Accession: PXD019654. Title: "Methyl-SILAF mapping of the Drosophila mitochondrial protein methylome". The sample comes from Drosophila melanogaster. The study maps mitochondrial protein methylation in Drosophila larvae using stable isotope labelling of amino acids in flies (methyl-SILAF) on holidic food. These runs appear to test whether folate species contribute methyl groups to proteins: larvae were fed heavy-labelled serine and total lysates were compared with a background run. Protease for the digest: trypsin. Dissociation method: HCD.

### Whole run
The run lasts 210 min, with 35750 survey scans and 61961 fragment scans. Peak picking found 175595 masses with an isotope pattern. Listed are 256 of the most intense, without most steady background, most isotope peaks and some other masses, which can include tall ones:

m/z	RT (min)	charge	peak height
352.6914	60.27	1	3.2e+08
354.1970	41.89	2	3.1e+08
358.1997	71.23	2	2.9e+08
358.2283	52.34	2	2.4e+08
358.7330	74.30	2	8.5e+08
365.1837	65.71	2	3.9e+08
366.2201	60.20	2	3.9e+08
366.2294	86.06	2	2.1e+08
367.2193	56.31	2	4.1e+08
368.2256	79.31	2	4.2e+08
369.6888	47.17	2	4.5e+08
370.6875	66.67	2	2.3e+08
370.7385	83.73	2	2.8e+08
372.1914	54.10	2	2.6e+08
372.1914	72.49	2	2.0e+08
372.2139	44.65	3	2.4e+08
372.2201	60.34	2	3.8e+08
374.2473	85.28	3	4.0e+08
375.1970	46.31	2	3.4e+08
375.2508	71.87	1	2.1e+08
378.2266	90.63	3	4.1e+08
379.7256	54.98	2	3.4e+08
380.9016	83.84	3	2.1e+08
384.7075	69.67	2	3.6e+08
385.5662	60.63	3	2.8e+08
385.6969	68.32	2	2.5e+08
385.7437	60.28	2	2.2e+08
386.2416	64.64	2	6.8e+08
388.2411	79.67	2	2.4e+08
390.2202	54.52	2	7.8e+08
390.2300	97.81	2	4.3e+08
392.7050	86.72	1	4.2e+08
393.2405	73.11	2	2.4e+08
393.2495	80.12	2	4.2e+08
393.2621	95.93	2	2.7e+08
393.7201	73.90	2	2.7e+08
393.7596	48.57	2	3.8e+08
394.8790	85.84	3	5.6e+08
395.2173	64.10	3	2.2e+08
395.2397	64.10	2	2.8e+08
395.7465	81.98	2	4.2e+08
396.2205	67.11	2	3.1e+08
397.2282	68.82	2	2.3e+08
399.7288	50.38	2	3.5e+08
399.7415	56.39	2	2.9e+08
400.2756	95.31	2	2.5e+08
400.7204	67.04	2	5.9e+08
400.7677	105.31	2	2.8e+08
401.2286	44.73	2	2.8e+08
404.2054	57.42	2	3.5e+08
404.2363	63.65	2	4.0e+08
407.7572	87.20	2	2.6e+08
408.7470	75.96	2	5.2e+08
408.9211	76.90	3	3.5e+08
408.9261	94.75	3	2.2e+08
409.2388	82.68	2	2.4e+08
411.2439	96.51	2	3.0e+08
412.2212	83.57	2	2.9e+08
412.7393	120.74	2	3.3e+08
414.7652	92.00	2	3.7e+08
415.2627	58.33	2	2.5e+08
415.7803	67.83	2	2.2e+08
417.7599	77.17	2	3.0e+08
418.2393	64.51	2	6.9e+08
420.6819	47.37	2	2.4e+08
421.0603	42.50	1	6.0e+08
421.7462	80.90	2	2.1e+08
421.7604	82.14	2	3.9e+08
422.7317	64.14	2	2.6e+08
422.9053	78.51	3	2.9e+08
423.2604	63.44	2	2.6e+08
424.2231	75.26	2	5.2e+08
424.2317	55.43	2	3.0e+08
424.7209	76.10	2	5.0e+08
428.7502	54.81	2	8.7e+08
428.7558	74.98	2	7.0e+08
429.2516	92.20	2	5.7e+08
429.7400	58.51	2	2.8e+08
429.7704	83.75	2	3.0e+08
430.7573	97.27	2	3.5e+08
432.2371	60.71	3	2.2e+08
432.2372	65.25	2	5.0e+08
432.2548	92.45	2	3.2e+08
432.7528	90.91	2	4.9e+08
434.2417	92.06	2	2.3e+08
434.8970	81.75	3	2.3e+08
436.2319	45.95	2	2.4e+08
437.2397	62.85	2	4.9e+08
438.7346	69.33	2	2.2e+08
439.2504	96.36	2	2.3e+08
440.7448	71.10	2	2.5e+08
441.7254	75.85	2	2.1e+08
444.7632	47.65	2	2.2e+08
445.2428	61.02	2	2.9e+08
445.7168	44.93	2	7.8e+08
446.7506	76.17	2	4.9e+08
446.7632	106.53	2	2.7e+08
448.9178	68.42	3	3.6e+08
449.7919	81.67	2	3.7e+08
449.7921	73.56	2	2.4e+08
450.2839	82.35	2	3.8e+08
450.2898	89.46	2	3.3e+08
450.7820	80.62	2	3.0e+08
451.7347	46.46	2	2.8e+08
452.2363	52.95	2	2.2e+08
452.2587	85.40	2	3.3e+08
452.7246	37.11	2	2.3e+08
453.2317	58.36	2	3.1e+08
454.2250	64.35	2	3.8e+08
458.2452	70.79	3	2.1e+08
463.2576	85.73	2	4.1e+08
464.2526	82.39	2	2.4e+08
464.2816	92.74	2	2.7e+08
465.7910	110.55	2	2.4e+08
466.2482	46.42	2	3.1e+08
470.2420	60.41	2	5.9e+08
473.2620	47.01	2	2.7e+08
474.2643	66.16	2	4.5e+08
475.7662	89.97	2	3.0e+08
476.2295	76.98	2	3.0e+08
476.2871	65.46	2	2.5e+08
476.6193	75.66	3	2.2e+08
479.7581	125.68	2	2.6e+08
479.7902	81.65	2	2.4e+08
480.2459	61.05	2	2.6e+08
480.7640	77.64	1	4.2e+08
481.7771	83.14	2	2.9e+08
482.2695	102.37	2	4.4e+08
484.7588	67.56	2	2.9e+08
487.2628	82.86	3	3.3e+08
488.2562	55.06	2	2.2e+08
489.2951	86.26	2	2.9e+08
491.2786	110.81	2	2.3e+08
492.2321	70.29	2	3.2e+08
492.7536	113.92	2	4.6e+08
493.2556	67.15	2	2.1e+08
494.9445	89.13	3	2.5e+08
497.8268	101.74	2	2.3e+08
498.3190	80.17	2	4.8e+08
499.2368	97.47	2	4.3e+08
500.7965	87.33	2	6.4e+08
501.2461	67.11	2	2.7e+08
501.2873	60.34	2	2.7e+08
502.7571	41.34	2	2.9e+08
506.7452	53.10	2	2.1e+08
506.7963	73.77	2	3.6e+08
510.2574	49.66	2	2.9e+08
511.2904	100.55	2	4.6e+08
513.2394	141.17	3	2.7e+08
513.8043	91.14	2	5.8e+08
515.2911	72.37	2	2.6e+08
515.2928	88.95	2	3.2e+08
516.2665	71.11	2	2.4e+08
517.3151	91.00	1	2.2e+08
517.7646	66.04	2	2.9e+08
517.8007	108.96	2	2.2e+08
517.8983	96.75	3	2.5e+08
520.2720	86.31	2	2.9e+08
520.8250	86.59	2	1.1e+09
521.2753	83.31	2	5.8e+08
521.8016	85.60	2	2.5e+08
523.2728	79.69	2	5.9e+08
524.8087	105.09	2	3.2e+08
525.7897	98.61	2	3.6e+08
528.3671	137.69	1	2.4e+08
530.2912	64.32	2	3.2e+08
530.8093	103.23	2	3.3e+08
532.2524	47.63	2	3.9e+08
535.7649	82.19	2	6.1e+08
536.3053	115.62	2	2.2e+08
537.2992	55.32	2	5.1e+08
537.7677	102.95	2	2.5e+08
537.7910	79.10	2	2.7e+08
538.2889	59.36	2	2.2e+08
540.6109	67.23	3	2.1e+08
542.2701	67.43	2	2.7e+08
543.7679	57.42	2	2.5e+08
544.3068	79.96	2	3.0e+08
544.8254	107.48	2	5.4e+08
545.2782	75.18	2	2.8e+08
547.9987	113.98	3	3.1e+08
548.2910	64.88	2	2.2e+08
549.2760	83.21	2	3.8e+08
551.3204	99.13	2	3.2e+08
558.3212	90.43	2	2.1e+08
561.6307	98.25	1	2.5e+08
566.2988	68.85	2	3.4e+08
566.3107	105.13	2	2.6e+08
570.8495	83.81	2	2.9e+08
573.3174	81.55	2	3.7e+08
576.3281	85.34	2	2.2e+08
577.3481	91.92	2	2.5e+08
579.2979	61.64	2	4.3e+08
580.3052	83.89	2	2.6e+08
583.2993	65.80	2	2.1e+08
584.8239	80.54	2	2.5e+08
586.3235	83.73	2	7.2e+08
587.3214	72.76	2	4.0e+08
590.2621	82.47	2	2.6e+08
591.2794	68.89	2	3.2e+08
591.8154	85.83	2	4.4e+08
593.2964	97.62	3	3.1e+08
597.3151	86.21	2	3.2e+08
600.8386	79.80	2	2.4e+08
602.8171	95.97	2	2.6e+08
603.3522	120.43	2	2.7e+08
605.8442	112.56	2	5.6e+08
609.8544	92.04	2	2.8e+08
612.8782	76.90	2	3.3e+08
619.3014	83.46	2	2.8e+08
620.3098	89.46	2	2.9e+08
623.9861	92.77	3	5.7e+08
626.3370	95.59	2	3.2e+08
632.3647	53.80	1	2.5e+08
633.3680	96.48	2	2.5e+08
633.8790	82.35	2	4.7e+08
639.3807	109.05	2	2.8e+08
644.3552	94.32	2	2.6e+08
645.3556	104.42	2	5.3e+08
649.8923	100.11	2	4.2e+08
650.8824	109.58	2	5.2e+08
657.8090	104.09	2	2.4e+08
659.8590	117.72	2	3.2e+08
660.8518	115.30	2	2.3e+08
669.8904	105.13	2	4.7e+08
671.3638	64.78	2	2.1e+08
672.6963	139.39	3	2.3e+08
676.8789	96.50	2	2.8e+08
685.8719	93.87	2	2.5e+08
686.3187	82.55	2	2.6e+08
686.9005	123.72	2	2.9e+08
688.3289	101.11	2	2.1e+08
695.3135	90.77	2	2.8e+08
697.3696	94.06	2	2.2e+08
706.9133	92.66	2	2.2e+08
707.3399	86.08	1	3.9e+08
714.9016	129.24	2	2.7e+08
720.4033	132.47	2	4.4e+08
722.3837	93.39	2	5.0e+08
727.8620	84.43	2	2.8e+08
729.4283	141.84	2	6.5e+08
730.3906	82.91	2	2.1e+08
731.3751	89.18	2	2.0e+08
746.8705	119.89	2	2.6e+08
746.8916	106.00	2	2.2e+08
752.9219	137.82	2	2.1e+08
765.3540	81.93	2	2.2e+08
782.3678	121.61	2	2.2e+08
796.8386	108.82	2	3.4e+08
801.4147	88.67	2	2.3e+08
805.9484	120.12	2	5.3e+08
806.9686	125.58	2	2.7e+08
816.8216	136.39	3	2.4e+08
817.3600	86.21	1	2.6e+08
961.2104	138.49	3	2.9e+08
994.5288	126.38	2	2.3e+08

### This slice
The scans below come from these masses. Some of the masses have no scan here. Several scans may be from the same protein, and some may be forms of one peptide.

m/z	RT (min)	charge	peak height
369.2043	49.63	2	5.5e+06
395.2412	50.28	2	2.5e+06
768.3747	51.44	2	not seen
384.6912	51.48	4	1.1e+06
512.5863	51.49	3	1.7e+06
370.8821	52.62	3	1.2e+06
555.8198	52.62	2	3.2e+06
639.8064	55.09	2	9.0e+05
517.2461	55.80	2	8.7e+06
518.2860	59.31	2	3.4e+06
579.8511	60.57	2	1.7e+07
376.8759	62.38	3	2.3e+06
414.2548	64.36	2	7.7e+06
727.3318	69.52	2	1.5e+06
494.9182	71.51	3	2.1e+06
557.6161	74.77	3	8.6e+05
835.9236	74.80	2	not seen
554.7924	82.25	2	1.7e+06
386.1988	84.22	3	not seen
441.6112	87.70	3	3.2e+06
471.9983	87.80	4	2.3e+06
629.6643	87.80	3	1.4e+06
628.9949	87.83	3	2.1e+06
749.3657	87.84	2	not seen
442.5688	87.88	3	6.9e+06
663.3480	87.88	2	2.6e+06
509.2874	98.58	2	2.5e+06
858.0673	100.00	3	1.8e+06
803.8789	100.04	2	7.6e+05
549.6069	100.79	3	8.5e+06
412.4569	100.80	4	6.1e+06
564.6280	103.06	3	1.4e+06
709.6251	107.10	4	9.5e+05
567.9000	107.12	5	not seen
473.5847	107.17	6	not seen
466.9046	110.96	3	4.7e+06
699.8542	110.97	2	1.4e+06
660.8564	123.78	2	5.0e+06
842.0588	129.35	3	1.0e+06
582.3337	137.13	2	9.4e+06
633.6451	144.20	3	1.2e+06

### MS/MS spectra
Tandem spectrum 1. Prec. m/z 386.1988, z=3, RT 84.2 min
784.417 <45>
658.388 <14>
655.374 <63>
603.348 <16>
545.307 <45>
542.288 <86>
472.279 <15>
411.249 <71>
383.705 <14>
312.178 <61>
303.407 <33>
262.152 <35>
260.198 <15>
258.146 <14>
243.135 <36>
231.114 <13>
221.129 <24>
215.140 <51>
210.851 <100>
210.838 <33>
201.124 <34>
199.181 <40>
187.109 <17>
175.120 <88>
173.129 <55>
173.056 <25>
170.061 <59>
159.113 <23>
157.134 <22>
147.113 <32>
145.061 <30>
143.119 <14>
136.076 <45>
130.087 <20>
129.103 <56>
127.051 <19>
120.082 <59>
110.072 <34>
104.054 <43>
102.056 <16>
Possible identities:
  DGSLELMVHR, probability 99%
Source protein: Alpha-mannosidase (LManII, Q8IPB7)
Annotated peaks: 102.056 is imm E; 104.054 is imm M; 110.072 is imm H; 145.061 is a2; 173.056 is b2; 175.120 is y1; 258.146 is internal GSL; 312.178 is y2; 383.705 is y6-H2O(2+); 411.249 is y3; 542.288 is y4; 655.374 is y5; 784.417 is y6

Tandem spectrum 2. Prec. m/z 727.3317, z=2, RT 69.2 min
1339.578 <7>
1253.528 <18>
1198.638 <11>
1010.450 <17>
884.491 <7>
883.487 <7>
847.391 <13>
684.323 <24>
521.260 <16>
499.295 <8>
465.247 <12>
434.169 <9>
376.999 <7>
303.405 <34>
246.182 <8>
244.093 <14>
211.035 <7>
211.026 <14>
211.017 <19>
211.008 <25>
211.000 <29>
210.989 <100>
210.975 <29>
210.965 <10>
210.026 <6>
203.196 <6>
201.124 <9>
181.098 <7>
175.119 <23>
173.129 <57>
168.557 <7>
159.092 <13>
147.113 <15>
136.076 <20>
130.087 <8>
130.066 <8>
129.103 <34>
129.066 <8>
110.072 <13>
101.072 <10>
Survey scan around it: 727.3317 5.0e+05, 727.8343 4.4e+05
Possible identities:
  TVDQYYYGSETK, probability 99%
Source protein: Alpha-mannosidase (LManII, Q8IPB7)
Annotated peaks: 101.072 is imm Q; 129.103 is y1-H2O; 130.087 is y1-NH3; 136.076 is imm Y; 147.113 is y1; 173.129 is a2; 201.124 is b2; 521.260 is y5; 684.323 is y6; 847.391 is y7; 1010.450 is y8; 1253.528 is y10

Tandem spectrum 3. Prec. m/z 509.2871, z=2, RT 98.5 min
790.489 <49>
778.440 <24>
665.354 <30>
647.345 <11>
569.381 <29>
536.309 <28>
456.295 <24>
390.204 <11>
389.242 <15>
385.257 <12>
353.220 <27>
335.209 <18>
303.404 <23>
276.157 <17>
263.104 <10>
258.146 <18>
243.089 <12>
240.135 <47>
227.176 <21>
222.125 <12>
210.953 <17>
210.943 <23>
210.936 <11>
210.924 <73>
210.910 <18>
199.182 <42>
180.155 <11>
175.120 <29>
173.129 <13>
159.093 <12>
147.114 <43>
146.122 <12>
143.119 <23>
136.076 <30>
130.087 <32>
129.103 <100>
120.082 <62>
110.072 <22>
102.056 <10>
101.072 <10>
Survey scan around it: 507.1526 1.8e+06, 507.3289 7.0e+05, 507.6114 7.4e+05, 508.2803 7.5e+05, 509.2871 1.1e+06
Possible identities:
  [-17.0265]-QKLEFLEK, probability 99%
Source protein: Large ribosomal subunit protein mL45 (mRpL45, Q9VCX3)
Annotated peaks: 101.072 is imm Q; 102.056 is imm E; 120.082 is imm F; 129.103 is y1-H2O; 130.087 is y1-NH3; 147.114 is y1; 222.125 is b2-H2O; 240.135 is b2; 258.146 is y2-H2O; 276.157 is y2; 335.209 is b3-H2O; 353.220 is b3; 389.242 is y3; 390.204 is internal LEF; 536.309 is y4; 647.345 is y5-H2O; 665.354 is y5; 778.440 is y6

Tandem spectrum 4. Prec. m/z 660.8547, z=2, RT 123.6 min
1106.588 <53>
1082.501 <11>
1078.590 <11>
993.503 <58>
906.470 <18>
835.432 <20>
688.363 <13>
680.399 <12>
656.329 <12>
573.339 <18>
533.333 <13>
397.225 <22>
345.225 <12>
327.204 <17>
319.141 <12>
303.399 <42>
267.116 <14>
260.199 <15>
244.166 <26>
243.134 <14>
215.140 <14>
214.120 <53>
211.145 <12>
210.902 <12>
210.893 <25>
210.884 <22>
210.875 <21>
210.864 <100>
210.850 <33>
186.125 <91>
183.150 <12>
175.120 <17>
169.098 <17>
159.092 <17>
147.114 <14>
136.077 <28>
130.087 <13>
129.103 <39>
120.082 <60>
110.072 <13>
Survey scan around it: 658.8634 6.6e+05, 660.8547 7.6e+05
Possible identities:
  NVLSAFDVEGIR picked at isotope +1, probability 99%
Source protein: Alpha-mannosidase (LManII, Q8IPB7)
Annotated peaks: 120.082 is imm F; 175.120 is y1; 186.125 is a2; 214.120 is b2; 327.204 is b3; 345.225 is y3; 573.339 is y5; 688.363 is y6; 835.432 is y7; 906.470 is y8; 993.503 is y9; 1106.588 is y10

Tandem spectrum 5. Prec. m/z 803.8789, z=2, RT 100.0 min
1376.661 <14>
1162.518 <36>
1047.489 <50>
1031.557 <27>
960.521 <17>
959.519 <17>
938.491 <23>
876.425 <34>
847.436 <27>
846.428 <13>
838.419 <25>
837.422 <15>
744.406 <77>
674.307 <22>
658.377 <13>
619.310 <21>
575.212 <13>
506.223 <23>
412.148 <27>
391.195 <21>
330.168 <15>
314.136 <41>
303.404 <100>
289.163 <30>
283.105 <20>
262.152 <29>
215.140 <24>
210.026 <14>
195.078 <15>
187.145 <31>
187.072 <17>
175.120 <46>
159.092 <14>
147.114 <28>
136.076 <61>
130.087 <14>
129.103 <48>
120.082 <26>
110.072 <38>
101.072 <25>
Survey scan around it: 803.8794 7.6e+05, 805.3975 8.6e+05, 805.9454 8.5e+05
Possible identities:
  ETTLDGNAWLDESR, probability 90%
Source protein: Alpha-mannosidase (LManII, Q8IPB7)
Annotated peaks: 159.092 is imm W; 175.120 is y1; 262.152 is y2; 314.136 is b3-H2O; 391.195 is y3; 506.223 is y4; 619.310 is y5; 876.425 is y7; 1047.489 is y9; 1162.518 is y10; 1376.661 is y12
Likely co-fragmented peptide: LDTSKLNVNGGAIALGHPLGASGSR, charge 3, m/z 802.44; its peaks: 330.168 is b3; 658.377 is b6; 744.406 is y8; 938.491 is y10

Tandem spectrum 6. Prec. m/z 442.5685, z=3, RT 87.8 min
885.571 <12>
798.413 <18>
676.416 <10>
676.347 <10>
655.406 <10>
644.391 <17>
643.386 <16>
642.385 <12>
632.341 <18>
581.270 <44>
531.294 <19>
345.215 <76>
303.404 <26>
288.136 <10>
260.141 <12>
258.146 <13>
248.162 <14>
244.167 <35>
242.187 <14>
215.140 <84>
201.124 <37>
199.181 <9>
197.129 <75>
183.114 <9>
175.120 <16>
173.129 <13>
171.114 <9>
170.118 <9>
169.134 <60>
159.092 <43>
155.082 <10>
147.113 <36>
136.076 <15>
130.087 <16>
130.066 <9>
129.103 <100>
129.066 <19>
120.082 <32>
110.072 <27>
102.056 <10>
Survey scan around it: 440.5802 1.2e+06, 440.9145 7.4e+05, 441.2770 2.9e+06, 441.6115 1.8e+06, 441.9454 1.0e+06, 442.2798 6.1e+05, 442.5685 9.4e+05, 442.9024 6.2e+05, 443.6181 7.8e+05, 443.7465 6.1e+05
Possible identities:
  SLHDAGITWPTK, probability 99%
Source protein: Alpha-mannosidase (LManII, Q8IPB7)
Annotated peaks: 110.072 is imm H; 129.103 is y1-H2O; 130.087 is y1-NH3; 147.113 is y1; 159.092 is imm W; 173.129 is a2; 183.114 is b2-H2O; 201.124 is b2; 248.162 is y2; 345.215 is y3; 531.294 is y4; 581.270 is b6; 632.341 is y5; 676.347 is b7-H2O

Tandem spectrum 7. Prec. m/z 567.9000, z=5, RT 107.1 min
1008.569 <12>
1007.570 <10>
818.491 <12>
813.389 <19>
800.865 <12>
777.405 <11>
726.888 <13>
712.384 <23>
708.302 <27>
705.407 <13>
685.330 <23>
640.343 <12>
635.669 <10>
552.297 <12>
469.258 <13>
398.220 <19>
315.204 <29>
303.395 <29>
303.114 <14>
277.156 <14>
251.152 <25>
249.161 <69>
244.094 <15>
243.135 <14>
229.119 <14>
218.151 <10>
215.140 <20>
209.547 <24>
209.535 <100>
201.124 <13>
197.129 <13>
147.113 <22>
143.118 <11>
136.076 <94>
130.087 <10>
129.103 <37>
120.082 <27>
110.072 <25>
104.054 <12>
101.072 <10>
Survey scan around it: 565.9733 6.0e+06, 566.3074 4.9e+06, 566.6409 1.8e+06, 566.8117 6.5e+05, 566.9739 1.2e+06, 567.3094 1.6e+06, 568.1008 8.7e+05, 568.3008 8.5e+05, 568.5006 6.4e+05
Possible identities:
  IHFATDQVEIEVYKGDLVHEVHQK picked at isotope +1, probability 90%
Source protein: Alpha-mannosidase (LManII, Q8IPB7)
Annotated peaks: 101.072 is imm Q; 110.072 is imm H; 120.082 is imm F; 129.103 is y1-H2O; 130.087 is y1-NH3; 136.076 is imm Y; 147.113 is y1; 251.152 is b2; 398.220 is b3; 469.258 is b4; 552.297 is b5-H2O; 640.343 is y5; 685.330 is b6; 726.888 is y12(2+); 777.405 is y6; 813.389 is b7

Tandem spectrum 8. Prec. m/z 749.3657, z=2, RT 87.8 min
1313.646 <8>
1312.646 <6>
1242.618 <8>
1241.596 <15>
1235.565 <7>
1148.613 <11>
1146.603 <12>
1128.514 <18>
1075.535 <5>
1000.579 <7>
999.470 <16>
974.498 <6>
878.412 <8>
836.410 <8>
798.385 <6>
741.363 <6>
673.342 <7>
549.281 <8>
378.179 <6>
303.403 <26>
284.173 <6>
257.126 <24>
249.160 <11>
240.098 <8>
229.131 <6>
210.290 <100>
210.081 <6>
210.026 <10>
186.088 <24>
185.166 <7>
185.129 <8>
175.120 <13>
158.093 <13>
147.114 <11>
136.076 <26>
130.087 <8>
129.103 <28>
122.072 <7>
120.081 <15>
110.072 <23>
Possible identities:
  NAALEYYNQFHK, probability 99%
Source protein: AT01533p (Tmem214, Q9VKM7)
Annotated peaks: 110.072 is imm H; 120.081 is imm F; 129.103 is y1-H2O; 130.087 is y1-NH3; 136.076 is imm Y; 147.114 is y1; 158.093 is a2; 185.129 is internal AL; 186.088 is b2; 229.131 is a3; 240.098 is b3-NH3; 257.126 is b3; 284.173 is y2; 673.342 is y5; 836.410 is y6; 999.470 is y7; 1128.514 is y8; 1241.596 is y9; 1312.646 is y10; 1313.646 is y10 isotope

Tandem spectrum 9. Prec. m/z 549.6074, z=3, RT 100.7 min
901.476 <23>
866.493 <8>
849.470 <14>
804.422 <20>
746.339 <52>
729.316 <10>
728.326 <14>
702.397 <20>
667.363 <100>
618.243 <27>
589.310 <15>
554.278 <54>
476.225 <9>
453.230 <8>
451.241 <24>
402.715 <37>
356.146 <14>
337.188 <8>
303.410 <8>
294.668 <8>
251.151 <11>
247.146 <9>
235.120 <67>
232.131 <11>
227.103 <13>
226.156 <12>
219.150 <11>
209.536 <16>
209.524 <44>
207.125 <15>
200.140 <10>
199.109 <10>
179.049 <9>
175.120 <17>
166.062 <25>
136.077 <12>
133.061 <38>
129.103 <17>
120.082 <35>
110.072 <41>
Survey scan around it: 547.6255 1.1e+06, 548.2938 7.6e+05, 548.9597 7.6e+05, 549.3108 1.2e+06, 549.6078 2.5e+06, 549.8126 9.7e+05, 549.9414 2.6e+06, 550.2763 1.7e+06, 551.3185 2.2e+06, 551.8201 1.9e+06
Possible identities:
  KPEEFDPHLTFMR, probability 99%
Source protein: Alpha-mannosidase (LManII, Q8IPB7)
Annotated peaks: 110.072 is imm H; 120.082 is imm F; 175.120 is y1; 199.109 is internal PE-CO; 207.125 is internal PH-CO; 226.156 is b2; 227.103 is internal PE; 235.120 is internal PH; 251.151 is internal HL; 337.188 is b3-H2O; 356.146 is internal PEE; 402.715 is y6(2+); 451.241 is y7(2+); 453.230 is y3; 554.278 is y4; 618.243 is internal PEEFD; 667.363 is y5; 728.326 is b6-H2O; 729.316 is b6-NH3; 746.339 is b6; 804.422 is y6; 901.476 is y7

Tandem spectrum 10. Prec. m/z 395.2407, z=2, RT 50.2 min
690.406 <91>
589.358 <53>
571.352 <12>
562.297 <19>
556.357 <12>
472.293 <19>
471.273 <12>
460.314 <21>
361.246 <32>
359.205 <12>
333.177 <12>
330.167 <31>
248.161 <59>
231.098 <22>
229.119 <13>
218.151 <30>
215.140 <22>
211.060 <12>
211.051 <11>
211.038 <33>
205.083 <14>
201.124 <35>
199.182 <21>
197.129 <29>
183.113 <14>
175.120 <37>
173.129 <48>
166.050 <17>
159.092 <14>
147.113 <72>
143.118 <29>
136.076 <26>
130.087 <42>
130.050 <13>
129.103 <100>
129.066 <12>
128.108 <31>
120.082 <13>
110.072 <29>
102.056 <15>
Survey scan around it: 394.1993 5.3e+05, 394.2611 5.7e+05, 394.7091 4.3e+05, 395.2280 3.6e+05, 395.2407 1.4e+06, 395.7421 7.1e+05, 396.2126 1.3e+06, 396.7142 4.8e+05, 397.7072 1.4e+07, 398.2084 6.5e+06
Possible identities:
  VTEVITK, probability 99%
Source protein: Large ribosomal subunit protein mL45 (mRpL45, Q9VCX3)
Annotated peaks: 102.056 is imm E; 129.103 is y1-H2O; 130.087 is y1-NH3; 147.113 is y1; 173.129 is a2; 183.113 is b2-H2O; 197.129 is internal IT-H2O; 201.124 is b2; 215.140 is internal IT; 229.119 is internal EV; 231.098 is internal TE; 248.161 is y2; 330.167 is b3; 361.246 is y3; 460.314 is y4; 571.352 is y5-H2O; 589.358 is y5; 690.406 is y6

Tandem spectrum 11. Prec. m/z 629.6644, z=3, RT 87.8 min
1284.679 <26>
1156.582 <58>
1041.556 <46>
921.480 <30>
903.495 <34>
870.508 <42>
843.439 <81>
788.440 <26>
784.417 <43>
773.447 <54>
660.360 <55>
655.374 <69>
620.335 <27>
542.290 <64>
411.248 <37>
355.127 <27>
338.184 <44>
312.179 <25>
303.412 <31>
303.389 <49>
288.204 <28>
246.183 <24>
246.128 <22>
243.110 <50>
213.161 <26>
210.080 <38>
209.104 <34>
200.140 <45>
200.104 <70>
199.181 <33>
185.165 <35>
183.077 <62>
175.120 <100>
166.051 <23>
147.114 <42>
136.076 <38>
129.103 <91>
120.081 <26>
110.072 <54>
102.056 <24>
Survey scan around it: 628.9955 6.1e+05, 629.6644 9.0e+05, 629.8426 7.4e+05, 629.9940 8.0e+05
Possible identities:
  AQGGSSLKDGSLELMVHR picked at isotope +2, probability 99%
Source protein: Alpha-mannosidase (LManII, Q8IPB7)
Annotated peaks: 102.056 is imm E; 110.072 is imm H; 175.120 is y1; 183.077 is b2-NH3; 200.104 is b2; 243.110 is internal QGG; 312.179 is y2; 411.248 is y3; 542.290 is y4; 655.374 is y5; 784.417 is y6; 843.439 is y16(2+); 1041.556 is y9; 1156.582 is y10; 1284.679 is y11

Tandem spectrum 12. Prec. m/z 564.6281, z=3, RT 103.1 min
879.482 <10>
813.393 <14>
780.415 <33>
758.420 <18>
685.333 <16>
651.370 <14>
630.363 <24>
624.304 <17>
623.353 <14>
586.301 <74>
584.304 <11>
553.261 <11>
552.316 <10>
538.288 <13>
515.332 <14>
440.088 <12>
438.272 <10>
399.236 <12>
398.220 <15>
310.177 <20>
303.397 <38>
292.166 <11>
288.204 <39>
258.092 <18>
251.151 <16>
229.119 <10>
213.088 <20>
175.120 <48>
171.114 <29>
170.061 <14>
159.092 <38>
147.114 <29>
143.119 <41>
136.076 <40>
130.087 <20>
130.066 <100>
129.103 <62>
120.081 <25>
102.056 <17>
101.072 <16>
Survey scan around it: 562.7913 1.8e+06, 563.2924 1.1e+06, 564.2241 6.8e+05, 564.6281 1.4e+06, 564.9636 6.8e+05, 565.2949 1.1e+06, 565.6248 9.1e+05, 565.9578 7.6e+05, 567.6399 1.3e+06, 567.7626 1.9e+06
Possible identities:
  IHFATDQVEIEVYK, probability 99%
Source protein: Alpha-mannosidase (LManII, Q8IPB7)
Annotated peaks: 101.072 is imm Q; 102.056 is imm E; 120.081 is imm F; 129.103 is y1-H2O; 130.087 is y1-NH3; 136.076 is imm Y; 147.114 is y1; 251.151 is b2; 292.166 is y2-H2O; 310.177 is y2; 398.220 is b3; 538.288 is y4; 651.370 is y5; 685.333 is b6; 780.415 is y6; 813.393 is b7; 879.482 is y7

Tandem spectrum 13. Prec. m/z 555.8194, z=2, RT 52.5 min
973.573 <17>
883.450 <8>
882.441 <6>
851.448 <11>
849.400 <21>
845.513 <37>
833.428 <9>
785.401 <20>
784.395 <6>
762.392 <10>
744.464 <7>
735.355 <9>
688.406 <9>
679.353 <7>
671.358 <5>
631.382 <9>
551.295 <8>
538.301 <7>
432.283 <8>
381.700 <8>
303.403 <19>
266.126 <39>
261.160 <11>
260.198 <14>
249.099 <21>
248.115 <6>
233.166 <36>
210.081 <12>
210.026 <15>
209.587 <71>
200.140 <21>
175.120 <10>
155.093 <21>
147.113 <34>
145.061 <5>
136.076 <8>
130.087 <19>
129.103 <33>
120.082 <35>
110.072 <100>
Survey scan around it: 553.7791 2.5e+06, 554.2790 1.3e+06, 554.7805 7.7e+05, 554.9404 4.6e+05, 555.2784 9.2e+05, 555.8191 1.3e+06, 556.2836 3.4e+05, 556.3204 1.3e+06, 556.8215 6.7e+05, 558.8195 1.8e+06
Possible identities:
  HQTIAQTAIK, probability 99%
Source protein: RE54691p (Dmel\CG3803, Q9W1F5)
Annotated peaks: 110.072 is imm H; 129.103 is y1-H2O; 130.087 is y1-NH3; 147.113 is y1; 248.115 is b2-H2O; 249.099 is b2-NH3; 260.198 is y2; 266.126 is b2; 381.700 is b7-H2O(2+); 432.283 is y4; 551.295 is b5; 631.382 is y6; 679.353 is b6; 744.464 is y7; 762.392 is b7-H2O; 833.428 is b8-H2O; 845.513 is y8; 851.448 is b8; 973.573 is y9

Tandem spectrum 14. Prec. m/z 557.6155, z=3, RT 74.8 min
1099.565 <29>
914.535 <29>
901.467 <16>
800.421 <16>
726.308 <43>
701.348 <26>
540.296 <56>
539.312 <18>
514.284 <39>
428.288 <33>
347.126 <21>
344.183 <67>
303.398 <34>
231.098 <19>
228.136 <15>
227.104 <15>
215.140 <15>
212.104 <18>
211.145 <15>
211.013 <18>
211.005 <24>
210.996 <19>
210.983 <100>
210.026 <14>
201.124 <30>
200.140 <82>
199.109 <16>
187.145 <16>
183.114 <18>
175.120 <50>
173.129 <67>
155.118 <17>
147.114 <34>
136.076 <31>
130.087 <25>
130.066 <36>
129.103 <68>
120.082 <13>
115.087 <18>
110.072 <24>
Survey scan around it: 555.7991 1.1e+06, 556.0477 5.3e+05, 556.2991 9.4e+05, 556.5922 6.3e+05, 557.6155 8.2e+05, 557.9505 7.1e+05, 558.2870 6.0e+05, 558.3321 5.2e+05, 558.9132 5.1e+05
Possible identities:
  NITENPTTVQFNHR, probability 90%
Source protein: RE54691p (Dmel\CG3803, Q9W1F5)
Annotated peaks: 110.072 is imm H; 120.082 is imm F; 175.120 is y1; 200.140 is a2; 228.136 is b2; 344.183 is internal ITE; 701.348 is y5; 800.421 is y6; 901.467 is y7; 1099.565 is y9

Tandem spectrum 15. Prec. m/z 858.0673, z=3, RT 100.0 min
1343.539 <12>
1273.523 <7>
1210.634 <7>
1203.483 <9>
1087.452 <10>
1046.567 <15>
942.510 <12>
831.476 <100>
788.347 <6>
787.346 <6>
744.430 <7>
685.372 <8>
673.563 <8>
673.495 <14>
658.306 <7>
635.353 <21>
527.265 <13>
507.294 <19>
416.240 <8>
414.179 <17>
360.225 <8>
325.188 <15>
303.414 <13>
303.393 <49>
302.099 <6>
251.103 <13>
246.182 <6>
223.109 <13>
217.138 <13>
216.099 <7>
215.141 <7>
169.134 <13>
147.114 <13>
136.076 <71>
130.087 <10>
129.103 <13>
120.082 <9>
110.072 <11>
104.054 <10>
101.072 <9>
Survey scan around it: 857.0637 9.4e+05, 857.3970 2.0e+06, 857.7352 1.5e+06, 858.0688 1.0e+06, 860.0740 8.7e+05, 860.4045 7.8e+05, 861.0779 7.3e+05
Possible identities:
  FEHIMENGEDASYSQPVQFNVK picked at isotope +3, probability 98%
Source protein: Alpha-mannosidase (LManII, Q8IPB7)
Annotated peaks: 101.072 is imm Q; 104.054 is imm M; 110.072 is imm H; 120.082 is imm F; 129.103 is y1-H2O; 130.087 is y1-NH3; 136.076 is imm Y; 147.114 is y1; 216.099 is internal SQ; 223.109 is internal SY-CO; 246.182 is y2; 251.103 is internal SY; 302.099 is internal GED; 325.188 is internal QPV; 360.225 is y3; 414.179 is b3; 416.240 is y7(2+); 507.294 is y4; 527.265 is b4; 635.353 is y5; 658.306 is b5; 685.372 is internal PVQFNV; 787.346 is b6; 788.347 is b6 isotope; 831.476 is y7; 942.510 is y8-NH3; 1046.567 is y9; 1087.452 is b9; 1273.523 is b11; 1343.539 is b12-NH3

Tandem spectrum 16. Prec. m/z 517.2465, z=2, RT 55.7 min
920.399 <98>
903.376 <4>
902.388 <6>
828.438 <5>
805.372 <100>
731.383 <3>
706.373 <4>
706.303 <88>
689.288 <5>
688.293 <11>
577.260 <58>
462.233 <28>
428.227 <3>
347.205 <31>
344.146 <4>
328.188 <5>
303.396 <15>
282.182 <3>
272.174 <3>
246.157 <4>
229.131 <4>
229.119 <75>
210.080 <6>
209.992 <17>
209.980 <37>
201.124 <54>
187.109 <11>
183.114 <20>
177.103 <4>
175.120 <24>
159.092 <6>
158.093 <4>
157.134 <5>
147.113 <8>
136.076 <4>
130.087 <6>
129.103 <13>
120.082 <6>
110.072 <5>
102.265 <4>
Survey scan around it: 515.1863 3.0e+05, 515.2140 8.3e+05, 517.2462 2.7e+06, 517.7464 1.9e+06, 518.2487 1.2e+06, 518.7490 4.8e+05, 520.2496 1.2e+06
Possible identities:
  IDVEDDTAR, probability 99%
Source protein: Alpha-mannosidase (LManII, Q8IPB7)
Annotated peaks: 158.093 is y1-NH3; 175.120 is y1; 201.124 is a2; 229.119 is b2; 229.131 is y2-NH3; 246.157 is y2; 328.188 is b3; 344.146 is internal DVE; 347.205 is y3; 462.233 is y4; 577.260 is y5; 688.293 is y6-H2O; 706.303 is y6; 805.372 is y7; 902.388 is y8-H2O; 903.376 is y8-NH3; 920.399 is y8

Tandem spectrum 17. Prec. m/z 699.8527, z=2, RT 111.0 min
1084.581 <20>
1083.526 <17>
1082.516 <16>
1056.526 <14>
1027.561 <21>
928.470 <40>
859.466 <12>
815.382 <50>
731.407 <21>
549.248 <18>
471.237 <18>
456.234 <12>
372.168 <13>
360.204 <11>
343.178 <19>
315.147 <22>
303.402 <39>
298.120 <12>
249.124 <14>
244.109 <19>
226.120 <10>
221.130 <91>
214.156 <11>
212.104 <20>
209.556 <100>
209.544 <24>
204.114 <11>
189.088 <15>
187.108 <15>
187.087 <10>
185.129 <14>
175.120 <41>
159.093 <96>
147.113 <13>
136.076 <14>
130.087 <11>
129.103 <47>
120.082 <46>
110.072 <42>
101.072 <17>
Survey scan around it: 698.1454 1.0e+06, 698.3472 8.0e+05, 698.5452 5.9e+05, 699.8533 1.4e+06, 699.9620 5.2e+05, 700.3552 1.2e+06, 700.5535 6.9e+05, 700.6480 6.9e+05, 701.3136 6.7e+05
Possible identities:
  VGWQIDPFGHSR, probability 90%
Source protein: Alpha-mannosidase (LManII, Q8IPB7)
Annotated peaks: 101.072 is imm Q; 110.072 is imm H; 120.082 is imm F; 129.103 is a2; 159.093 is imm W; 175.120 is y1; 244.109 is internal GW; 315.147 is internal WQ; 343.178 is b3; 372.168 is internal GWQ; 456.234 is y4; 471.237 is b4; 815.382 is y7; 928.470 is y8; 1056.526 is y9

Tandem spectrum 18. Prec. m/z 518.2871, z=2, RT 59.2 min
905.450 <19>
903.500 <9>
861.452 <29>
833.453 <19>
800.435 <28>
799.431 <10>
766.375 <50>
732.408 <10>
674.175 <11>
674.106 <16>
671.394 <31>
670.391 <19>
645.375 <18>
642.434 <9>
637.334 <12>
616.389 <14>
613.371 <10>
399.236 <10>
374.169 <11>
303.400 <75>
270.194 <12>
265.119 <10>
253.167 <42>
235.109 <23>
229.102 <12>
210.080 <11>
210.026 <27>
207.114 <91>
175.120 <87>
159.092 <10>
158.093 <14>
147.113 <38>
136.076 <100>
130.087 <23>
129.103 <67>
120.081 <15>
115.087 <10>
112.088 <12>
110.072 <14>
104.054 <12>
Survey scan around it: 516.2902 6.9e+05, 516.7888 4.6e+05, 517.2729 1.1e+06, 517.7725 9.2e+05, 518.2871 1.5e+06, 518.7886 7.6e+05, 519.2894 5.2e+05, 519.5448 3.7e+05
Possible identities:
  IREFVSER, probability 99%
Source protein: Large ribosomal subunit protein mL45 (mRpL45, Q9VCX3)
Annotated peaks: 112.088 is imm R-NH3; 120.081 is imm F; 158.093 is y1-NH3; 175.120 is y1; 253.167 is b2-NH3; 270.194 is b2; 374.169 is y3-NH3; 399.236 is b3; 637.334 is y5; 645.375 is b5; 732.408 is b6; 766.375 is y6; 833.453 is a7; 861.452 is b7; 905.450 is y7-NH3

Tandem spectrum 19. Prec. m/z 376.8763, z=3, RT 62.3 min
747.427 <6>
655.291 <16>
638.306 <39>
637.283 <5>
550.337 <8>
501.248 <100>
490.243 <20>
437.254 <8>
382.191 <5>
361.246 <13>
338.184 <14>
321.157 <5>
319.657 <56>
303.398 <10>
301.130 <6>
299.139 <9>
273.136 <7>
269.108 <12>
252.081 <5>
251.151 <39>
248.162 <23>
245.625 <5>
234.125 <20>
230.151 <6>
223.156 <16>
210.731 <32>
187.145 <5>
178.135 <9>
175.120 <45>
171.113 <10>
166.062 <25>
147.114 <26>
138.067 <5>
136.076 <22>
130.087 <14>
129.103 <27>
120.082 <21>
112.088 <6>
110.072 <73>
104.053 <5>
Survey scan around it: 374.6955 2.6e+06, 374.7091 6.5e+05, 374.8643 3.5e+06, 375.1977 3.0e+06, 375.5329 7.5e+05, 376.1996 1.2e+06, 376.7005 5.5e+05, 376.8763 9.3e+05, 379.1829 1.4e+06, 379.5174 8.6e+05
Possible identities:
  LMHGSEIITK, probability 95%
  LHMGSEIITK, probability 5%
These differ by one swap of neighbours.
Source protein: Large ribosomal subunit protein mL45 (mRpL45, Q9VCX3)
Annotated peaks (best match): 104.053 is imm M; 110.072 is imm H; 129.103 is y1-H2O; 130.087 is y1-NH3; 147.114 is y1; 230.151 is y2-H2O; 248.162 is y2; 361.246 is y3; 382.191 is b3; 637.283 is b6-H2O; 655.291 is b6; 747.427 is y7

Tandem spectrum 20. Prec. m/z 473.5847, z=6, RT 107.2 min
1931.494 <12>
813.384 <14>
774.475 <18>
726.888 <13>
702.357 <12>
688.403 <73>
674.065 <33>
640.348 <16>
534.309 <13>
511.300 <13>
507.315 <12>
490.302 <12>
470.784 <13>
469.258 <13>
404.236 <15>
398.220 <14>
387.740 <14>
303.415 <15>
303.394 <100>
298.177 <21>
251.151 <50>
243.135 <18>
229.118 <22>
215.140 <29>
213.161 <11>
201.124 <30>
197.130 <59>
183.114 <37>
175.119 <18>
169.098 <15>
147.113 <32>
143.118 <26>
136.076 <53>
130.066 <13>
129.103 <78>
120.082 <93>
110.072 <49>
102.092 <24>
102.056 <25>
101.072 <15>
Possible identities:
  IHFATDQVEIEVYKGDLVHEVHQK picked at isotope +2, probability 90%
Source protein: Alpha-mannosidase (LManII, Q8IPB7)
Annotated peaks: 101.072 is imm Q; 102.056 is imm E; 110.072 is imm H; 120.082 is imm F; 129.103 is y1-H2O; 136.076 is imm Y; 147.113 is y1; 251.151 is b2; 398.220 is b3; 469.258 is b4; 511.300 is y4; 640.348 is y5; 726.888 is y12(2+)

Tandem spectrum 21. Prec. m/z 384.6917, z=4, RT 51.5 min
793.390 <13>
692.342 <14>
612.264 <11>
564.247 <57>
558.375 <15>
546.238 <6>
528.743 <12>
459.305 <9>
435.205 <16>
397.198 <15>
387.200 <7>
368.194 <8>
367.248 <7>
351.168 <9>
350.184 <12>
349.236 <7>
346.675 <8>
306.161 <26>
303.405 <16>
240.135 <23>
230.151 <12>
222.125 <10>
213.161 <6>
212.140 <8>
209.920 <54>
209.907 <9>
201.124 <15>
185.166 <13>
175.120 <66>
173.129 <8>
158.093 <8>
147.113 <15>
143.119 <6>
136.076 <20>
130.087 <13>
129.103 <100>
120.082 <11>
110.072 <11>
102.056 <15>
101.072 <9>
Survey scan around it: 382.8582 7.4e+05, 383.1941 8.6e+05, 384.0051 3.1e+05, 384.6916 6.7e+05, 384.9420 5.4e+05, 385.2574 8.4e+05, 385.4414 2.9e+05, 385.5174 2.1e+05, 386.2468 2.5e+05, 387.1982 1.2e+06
Possible identities:
  EKQEDITKEEMR, probability 99%
Source protein: Large ribosomal subunit protein mL45 (mRpL45, Q9VCX3)
Annotated peaks: 101.072 is imm Q; 102.056 is a1; 158.093 is y1-NH3; 175.120 is y1; 230.151 is a2; 240.135 is b2-H2O; 306.161 is y2; 346.675 is y5(2+); 368.194 is b3-H2O; 397.198 is y6(2+); 435.205 is y3; 546.238 is y4-H2O; 564.247 is y4; 612.264 is b5-H2O; 692.342 is y5; 793.390 is y6

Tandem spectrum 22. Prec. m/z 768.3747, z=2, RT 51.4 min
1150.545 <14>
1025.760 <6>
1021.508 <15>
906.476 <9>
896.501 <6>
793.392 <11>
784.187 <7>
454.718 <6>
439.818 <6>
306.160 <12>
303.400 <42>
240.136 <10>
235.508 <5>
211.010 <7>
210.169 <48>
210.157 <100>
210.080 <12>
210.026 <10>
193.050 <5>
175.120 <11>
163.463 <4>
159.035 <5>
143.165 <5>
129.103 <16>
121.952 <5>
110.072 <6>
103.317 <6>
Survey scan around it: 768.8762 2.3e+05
Same neutral mass as scan 21, at another charge and at about the same time. Shared peaks include scan 21's y1, y2 and y6.
Possible identities:
  EKQEDITKEEMR, probability 99%
Source protein: Large ribosomal subunit protein mL45 (mRpL45, Q9VCX3)
Annotated peaks: 175.120 is y1; 240.136 is b2-H2O; 306.160 is y2; 793.392 is y6; 906.476 is y7; 1021.508 is y8; 1150.545 is y9

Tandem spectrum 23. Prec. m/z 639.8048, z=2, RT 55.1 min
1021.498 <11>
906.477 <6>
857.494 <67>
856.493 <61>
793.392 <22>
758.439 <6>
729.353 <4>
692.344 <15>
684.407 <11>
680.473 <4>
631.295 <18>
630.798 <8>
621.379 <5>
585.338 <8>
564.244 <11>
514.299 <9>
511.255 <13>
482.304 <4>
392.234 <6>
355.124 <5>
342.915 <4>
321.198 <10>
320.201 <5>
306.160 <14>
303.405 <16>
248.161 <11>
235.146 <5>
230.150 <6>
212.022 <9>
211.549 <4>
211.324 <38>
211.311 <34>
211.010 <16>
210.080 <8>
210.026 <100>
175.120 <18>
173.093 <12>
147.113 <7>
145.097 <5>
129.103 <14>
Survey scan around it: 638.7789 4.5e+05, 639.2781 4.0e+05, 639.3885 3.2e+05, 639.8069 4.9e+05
Against scan 22, this peptide measures about 257.14 Da lighter. The peaks in common include scan 22's y1, y2, y6, y7 and y8.
Possible identities:
  QEDITKEEMR, probability 99%
Source protein: Large ribosomal subunit protein mL45 (mRpL45, Q9VCX3)
Annotated peaks: 175.120 is y1; 306.160 is y2; 355.124 is b3-H2O; 511.255 is y8(2+); 564.244 is y4; 630.798 is p-H2O(2+); 631.295 is p-NH3(2+); 692.344 is y5; 793.392 is y6; 906.477 is y7; 1021.498 is y8

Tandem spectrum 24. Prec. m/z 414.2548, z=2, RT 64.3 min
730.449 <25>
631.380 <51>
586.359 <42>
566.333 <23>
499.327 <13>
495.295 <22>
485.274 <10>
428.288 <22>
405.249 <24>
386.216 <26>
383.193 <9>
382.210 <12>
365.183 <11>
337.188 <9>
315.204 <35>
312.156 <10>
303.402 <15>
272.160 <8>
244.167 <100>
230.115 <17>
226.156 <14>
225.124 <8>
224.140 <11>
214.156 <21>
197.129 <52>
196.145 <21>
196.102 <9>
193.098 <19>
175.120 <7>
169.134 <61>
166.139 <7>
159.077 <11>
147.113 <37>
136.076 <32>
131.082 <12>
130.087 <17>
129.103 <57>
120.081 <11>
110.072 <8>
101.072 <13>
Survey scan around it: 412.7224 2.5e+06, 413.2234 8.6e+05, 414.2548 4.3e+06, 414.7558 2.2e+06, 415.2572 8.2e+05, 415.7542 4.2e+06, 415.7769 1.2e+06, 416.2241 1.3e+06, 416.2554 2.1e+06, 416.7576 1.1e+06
Possible identities:
  QLSALAPK, probability 99%
Source protein: Alpha-mannosidase (LManII, Q8IPB7)
Annotated peaks: 101.072 is a1; 129.103 is y1-H2O; 130.087 is y1-NH3; 131.082 is internal SA-CO; 147.113 is y1; 159.077 is internal SA; 214.156 is a2; 224.140 is b2-H2O; 225.124 is b2-NH3; 226.156 is y2-H2O; 244.167 is y2; 272.160 is internal LSA; 312.156 is b3-NH3; 315.204 is y3; 382.210 is b4-H2O; 383.193 is b4-NH3; 405.249 is p-H2O(2+); 428.288 is y4; 495.295 is b5-H2O; 499.327 is y5; 566.333 is b6-H2O; 586.359 is y6

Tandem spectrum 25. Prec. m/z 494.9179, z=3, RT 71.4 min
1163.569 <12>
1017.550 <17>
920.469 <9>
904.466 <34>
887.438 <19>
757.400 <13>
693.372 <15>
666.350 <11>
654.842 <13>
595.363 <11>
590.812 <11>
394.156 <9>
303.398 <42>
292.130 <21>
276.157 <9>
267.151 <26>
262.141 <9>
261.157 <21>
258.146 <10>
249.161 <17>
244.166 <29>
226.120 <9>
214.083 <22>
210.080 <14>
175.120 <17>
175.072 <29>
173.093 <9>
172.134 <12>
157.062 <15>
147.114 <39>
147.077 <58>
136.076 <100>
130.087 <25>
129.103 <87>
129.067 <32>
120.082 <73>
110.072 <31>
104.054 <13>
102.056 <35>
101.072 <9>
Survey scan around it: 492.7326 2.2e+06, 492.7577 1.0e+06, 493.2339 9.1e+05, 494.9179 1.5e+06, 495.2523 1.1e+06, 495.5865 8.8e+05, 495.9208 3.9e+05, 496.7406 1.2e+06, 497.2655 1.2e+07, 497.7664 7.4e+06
Possible identities:
  SSGAYIFRPNENK, probability 99%
Source protein: Alpha-mannosidase (LManII, Q8IPB7)
Annotated peaks: 101.072 is internal GA-CO; 102.056 is imm E; 120.082 is imm F; 129.067 is internal GA; 129.103 is y1-H2O; 130.087 is y1-NH3; 136.076 is imm Y; 147.077 is a2; 147.114 is y1; 157.062 is b2-H2O; 175.072 is b2; 214.083 is b3-H2O; 261.157 is y2; 292.130 is internal GAY; 590.812 is y9(2+); 654.842 is y11(2+); 757.400 is y6; 887.438 is y7-NH3; 904.466 is y7; 1017.550 is y8

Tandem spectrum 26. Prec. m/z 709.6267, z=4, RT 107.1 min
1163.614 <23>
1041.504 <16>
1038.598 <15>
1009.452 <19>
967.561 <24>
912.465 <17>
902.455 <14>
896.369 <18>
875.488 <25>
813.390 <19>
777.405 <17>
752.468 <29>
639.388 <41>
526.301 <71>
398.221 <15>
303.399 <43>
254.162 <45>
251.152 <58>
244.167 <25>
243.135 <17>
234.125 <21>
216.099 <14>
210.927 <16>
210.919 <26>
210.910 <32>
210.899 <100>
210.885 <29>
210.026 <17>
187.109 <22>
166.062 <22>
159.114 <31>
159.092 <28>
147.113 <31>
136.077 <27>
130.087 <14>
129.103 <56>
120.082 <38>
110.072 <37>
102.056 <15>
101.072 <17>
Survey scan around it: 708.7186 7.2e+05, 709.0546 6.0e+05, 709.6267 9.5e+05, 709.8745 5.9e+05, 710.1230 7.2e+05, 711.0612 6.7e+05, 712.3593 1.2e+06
Possible identities:
  IHFATDQVEIEVYKGDLVHEVHQK picked at isotope +1, probability 90%
Source protein: Alpha-mannosidase (LManII, Q8IPB7)
Annotated peaks: 101.072 is imm Q; 102.056 is imm E; 110.072 is imm H; 120.082 is imm F; 129.103 is y1-H2O; 130.087 is y1-NH3; 136.077 is imm Y; 147.113 is y1; 251.152 is b2; 398.221 is b3; 777.405 is y6; 813.390 is b7; 912.465 is b8; 1041.504 is b9

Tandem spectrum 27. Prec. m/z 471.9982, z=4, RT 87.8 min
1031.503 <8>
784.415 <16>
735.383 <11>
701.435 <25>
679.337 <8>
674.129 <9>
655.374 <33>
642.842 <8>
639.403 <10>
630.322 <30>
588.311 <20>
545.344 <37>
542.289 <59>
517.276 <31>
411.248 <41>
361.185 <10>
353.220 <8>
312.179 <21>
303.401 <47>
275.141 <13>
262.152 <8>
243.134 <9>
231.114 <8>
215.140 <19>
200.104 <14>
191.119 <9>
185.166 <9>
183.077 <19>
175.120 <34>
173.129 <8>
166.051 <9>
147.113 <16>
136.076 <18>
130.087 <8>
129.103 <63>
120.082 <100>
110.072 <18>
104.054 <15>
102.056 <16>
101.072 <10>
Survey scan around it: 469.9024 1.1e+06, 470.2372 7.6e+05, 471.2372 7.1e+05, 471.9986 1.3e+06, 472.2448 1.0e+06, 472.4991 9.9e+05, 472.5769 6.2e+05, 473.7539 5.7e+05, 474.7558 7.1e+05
Against scan 1, the neutral mass is about 728.39 Da heavier. Recurring here: that scan's y1, y2, y3, y4, y5 and y6.
Possible identities:
  AQGGSSLKDGSLELMVHR, probability 90%
Source protein: Alpha-mannosidase (LManII, Q8IPB7)
Annotated peaks: 101.072 is imm Q; 102.056 is imm E; 104.054 is imm M; 110.072 is imm H; 175.120 is y1; 183.077 is b2-NH3; 200.104 is b2; 312.179 is y2; 411.248 is y3; 542.289 is y4; 642.842 is y11(2+); 655.374 is y5; 784.415 is y6

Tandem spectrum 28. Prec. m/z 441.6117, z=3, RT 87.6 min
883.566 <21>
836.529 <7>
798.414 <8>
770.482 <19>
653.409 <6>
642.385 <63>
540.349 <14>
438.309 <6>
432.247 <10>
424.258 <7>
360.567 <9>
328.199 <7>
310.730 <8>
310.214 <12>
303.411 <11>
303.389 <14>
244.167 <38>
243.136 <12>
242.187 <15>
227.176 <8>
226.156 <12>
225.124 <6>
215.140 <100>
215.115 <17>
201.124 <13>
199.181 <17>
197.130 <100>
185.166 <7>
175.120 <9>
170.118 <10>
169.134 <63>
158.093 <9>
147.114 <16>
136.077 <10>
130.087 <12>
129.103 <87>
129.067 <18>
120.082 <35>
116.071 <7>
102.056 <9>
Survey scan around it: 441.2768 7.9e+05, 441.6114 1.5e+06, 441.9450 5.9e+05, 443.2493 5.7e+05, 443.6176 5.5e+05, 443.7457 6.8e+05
Possible identities:
  EIPVIKPISTPK picked at isotope +1, probability 99%
Source protein: RE54691p (Dmel\CG3803, Q9W1F5)
Annotated peaks: 102.056 is a1; 129.103 is y1-H2O; 130.087 is y1-NH3; 147.114 is y1; 215.140 is a2; 225.124 is b2-H2O; 226.156 is y2-H2O; 243.136 is b2; 244.167 is y2; 310.214 is internal IPV; 360.567 is y10(3+); 432.247 is y4; 438.309 is internal PVIK; 540.349 is y10(2+); 642.385 is y6; 770.482 is y7; 883.566 is y8

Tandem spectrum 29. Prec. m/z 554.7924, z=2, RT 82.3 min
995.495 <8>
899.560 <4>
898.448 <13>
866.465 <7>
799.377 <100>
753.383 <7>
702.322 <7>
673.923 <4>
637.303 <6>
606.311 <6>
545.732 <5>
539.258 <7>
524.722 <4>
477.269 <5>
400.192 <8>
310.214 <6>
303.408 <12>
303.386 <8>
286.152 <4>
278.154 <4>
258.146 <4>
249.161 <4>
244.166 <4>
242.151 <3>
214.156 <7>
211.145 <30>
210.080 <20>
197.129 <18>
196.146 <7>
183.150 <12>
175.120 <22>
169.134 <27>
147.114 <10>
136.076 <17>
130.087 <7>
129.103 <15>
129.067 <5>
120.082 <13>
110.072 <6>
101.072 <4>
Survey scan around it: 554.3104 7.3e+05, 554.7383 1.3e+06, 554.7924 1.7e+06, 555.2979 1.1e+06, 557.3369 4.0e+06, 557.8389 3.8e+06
Possible identities:
  IPVPYSNYR, probability 90%
Source protein: Alpha-mannosidase (LManII, Q8IPB7)
Annotated peaks: 136.076 is imm Y; 169.134 is internal PV-CO; 175.120 is y1; 183.150 is a2; 197.129 is internal PV; 211.145 is b2; 310.214 is b3; 400.192 is y6(2+); 539.258 is y4; 702.322 is y5; 799.377 is y6; 898.448 is y7; 995.495 is y8

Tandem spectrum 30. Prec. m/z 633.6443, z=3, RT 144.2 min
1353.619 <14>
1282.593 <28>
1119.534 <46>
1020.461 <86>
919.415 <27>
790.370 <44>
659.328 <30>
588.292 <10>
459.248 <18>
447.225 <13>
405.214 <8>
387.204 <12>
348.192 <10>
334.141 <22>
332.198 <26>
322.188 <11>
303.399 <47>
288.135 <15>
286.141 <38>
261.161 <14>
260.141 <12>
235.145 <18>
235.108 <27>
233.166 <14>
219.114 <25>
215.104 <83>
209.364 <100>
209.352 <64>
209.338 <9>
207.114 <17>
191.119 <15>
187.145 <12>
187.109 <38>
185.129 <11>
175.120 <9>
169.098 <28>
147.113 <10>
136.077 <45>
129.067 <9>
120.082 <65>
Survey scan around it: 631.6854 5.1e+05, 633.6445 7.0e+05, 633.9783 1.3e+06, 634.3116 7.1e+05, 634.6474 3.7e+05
Possible identities:
  VDAFLAYVTEMAEHFR, probability 99%
Source protein: Alpha-mannosidase (LManII, Q8IPB7)
Annotated peaks: 120.082 is imm F; 136.077 is imm Y; 175.120 is y1; 185.129 is internal LA; 187.109 is a2; 191.119 is internal AF-CO; 207.114 is internal AY-CO; 215.104 is b2; 219.114 is internal AF; 233.166 is internal FL-CO; 235.108 is internal AY; 261.161 is internal FL; 286.141 is b3; 322.188 is y2; 332.198 is internal AFL; 334.141 is internal DAF; 348.192 is internal LAY; 447.225 is internal DAFL; 459.248 is y3; 588.292 is y4; 659.328 is y5; 790.370 is y6; 919.415 is y7; 1020.461 is y8; 1119.534 is y9; 1282.593 is y10

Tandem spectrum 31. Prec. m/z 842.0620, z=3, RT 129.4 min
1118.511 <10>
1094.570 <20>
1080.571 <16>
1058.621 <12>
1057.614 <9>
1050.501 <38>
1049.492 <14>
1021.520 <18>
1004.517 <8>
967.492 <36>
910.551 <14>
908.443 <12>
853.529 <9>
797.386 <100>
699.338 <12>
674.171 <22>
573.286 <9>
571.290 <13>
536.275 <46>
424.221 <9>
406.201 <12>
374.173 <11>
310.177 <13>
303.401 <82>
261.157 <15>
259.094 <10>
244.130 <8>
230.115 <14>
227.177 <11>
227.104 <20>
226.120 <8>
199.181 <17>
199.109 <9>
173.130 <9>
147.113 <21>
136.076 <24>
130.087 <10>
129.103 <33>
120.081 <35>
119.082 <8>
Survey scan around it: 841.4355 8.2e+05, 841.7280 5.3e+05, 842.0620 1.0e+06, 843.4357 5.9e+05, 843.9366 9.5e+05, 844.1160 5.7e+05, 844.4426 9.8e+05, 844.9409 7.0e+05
Possible identities:
  TQEEWVQEFNLYQQYPEYK picked at isotope +2, probability 85%
  none of these, probability 15%
Source protein: RE54691p (Dmel\CG3803, Q9W1F5)
Annotated peaks: 120.081 is imm F; 129.103 is y1-H2O; 130.087 is y1-NH3; 136.076 is imm Y; 147.113 is y1; 230.115 is b2; 310.177 is y2; 536.275 is y4; 699.338 is y5; 1118.511 is y8

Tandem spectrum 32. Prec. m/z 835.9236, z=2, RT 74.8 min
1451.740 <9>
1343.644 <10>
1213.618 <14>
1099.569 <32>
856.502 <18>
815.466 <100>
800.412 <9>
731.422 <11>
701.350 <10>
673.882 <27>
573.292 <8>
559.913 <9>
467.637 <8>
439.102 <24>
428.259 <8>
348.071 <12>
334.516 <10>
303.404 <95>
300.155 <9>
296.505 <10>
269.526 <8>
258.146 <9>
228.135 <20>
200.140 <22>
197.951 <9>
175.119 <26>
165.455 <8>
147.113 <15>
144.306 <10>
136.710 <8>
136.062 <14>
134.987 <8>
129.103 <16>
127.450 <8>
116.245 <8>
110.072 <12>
Same neutral mass as scan 14, at another charge and at about the same time. Recurring here: that scan's b2, y1, y5 and y9.
Possible identities:
  NITENPTTVQFNHR, probability 99%
Source protein: RE54691p (Dmel\CG3803, Q9W1F5)
Annotated peaks: 110.072 is imm H; 175.119 is y1; 200.140 is a2; 228.135 is b2; 300.155 is internal PTT; 573.292 is y4; 701.350 is y5; 1099.569 is y9; 1213.618 is y10

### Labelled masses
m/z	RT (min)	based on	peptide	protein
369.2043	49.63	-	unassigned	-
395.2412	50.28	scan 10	VTEVITK	mRpL45
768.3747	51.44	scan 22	EKQEDITKEEMR	mRpL45
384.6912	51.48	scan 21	EKQEDITKEEMR	mRpL45
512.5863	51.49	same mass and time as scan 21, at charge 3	EKQEDITKEEMR	mRpL45
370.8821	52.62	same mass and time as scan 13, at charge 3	HQTIAQTAIK	RE54691p (Q9W1F5)
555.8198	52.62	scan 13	HQTIAQTAIK	RE54691p (Q9W1F5)
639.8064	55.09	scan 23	QEDITKEEMR	mRpL45
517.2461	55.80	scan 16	IDVEDDTAR	LManII
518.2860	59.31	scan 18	IREFVSER	mRpL45
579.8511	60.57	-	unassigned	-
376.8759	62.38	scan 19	LMHGSEIITK	mRpL45
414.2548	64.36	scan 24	QLSALAPK	LManII
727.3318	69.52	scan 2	TVDQYYYGSETK	LManII
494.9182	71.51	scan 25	SSGAYIFRPNENK	LManII
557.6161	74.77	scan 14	NITENPTTVQFNHR	RE54691p (Q9W1F5)
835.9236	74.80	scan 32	NITENPTTVQFNHR	RE54691p (Q9W1F5)
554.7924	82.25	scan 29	IPVPYSNYR	LManII
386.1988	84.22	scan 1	DGSLELMVHR	LManII
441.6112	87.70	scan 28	EIPVIKPISTPK picked at isotope +1	RE54691p (Q9W1F5)
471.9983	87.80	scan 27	AQGGSSLKDGSLELMVHR	LManII
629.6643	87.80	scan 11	AQGGSSLKDGSLELMVHR picked at isotope +2	LManII
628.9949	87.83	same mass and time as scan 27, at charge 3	AQGGSSLKDGSLELMVHR	LManII
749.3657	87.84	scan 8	NAALEYYNQFHK	Tmem214
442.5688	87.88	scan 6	SLHDAGITWPTK	LManII
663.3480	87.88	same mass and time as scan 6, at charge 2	SLHDAGITWPTK	LManII
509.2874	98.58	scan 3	[-17.0265]-QKLEFLEK	mRpL45
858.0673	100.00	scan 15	FEHIMENGEDASYSQPVQFNVK picked at isotope +3	LManII
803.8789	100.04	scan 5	ETTLDGNAWLDESR	LManII
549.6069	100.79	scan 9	KPEEFDPHLTFMR	LManII
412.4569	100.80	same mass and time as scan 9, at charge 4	KPEEFDPHLTFMR	LManII
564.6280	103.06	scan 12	IHFATDQVEIEVYK	LManII
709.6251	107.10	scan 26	IHFATDQVEIEVYKGDLVHEVHQK picked at isotope +1	LManII
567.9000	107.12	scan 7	IHFATDQVEIEVYKGDLVHEVHQK picked at isotope +1	LManII
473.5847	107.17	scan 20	IHFATDQVEIEVYKGDLVHEVHQK picked at isotope +2	LManII
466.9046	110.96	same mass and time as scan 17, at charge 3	VGWQIDPFGHSR	LManII
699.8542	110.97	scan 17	VGWQIDPFGHSR	LManII
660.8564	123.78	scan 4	NVLSAFDVEGIR picked at isotope +1	LManII
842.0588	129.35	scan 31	TQEEWVQEFNLYQQYPEYK picked at isotope +2	RE54691p (Q9W1F5)
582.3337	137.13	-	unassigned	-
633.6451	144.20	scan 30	VDAFLAYVTEMAEHFR	LManII

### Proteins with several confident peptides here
- Scans 1, 2, 4, 5, 6, 7, 9, 11, 12, 15, 16, 17, 20, 24, 25, 26, 27, 29 and 30: 16 peptides of Alpha-mannosidase (LManII, Q8IPB7). These scans cover residues 64-75, 175-186, 276-291, 345-356, 397-417, 520-528, 652-688, 778-786, 794-811 and 921-968 of its 1080 residues.
- Scans 3, 10, 18, 19, 21, 22 and 23: 6 peptides of Large ribosomal subunit protein mL45 (mRpL45, Q9VCX3). These scans cover residues 77-88, 138-145, 191-198, 230-236 and 262-271 of its 361 residues.
- Scans 13, 14, 28, 31 and 32: 4 peptides of RE54691p (Dmel\CG3803, Q9W1F5). These scans cover residues 22-43, 91-109 and 294-307 of its 393 residues.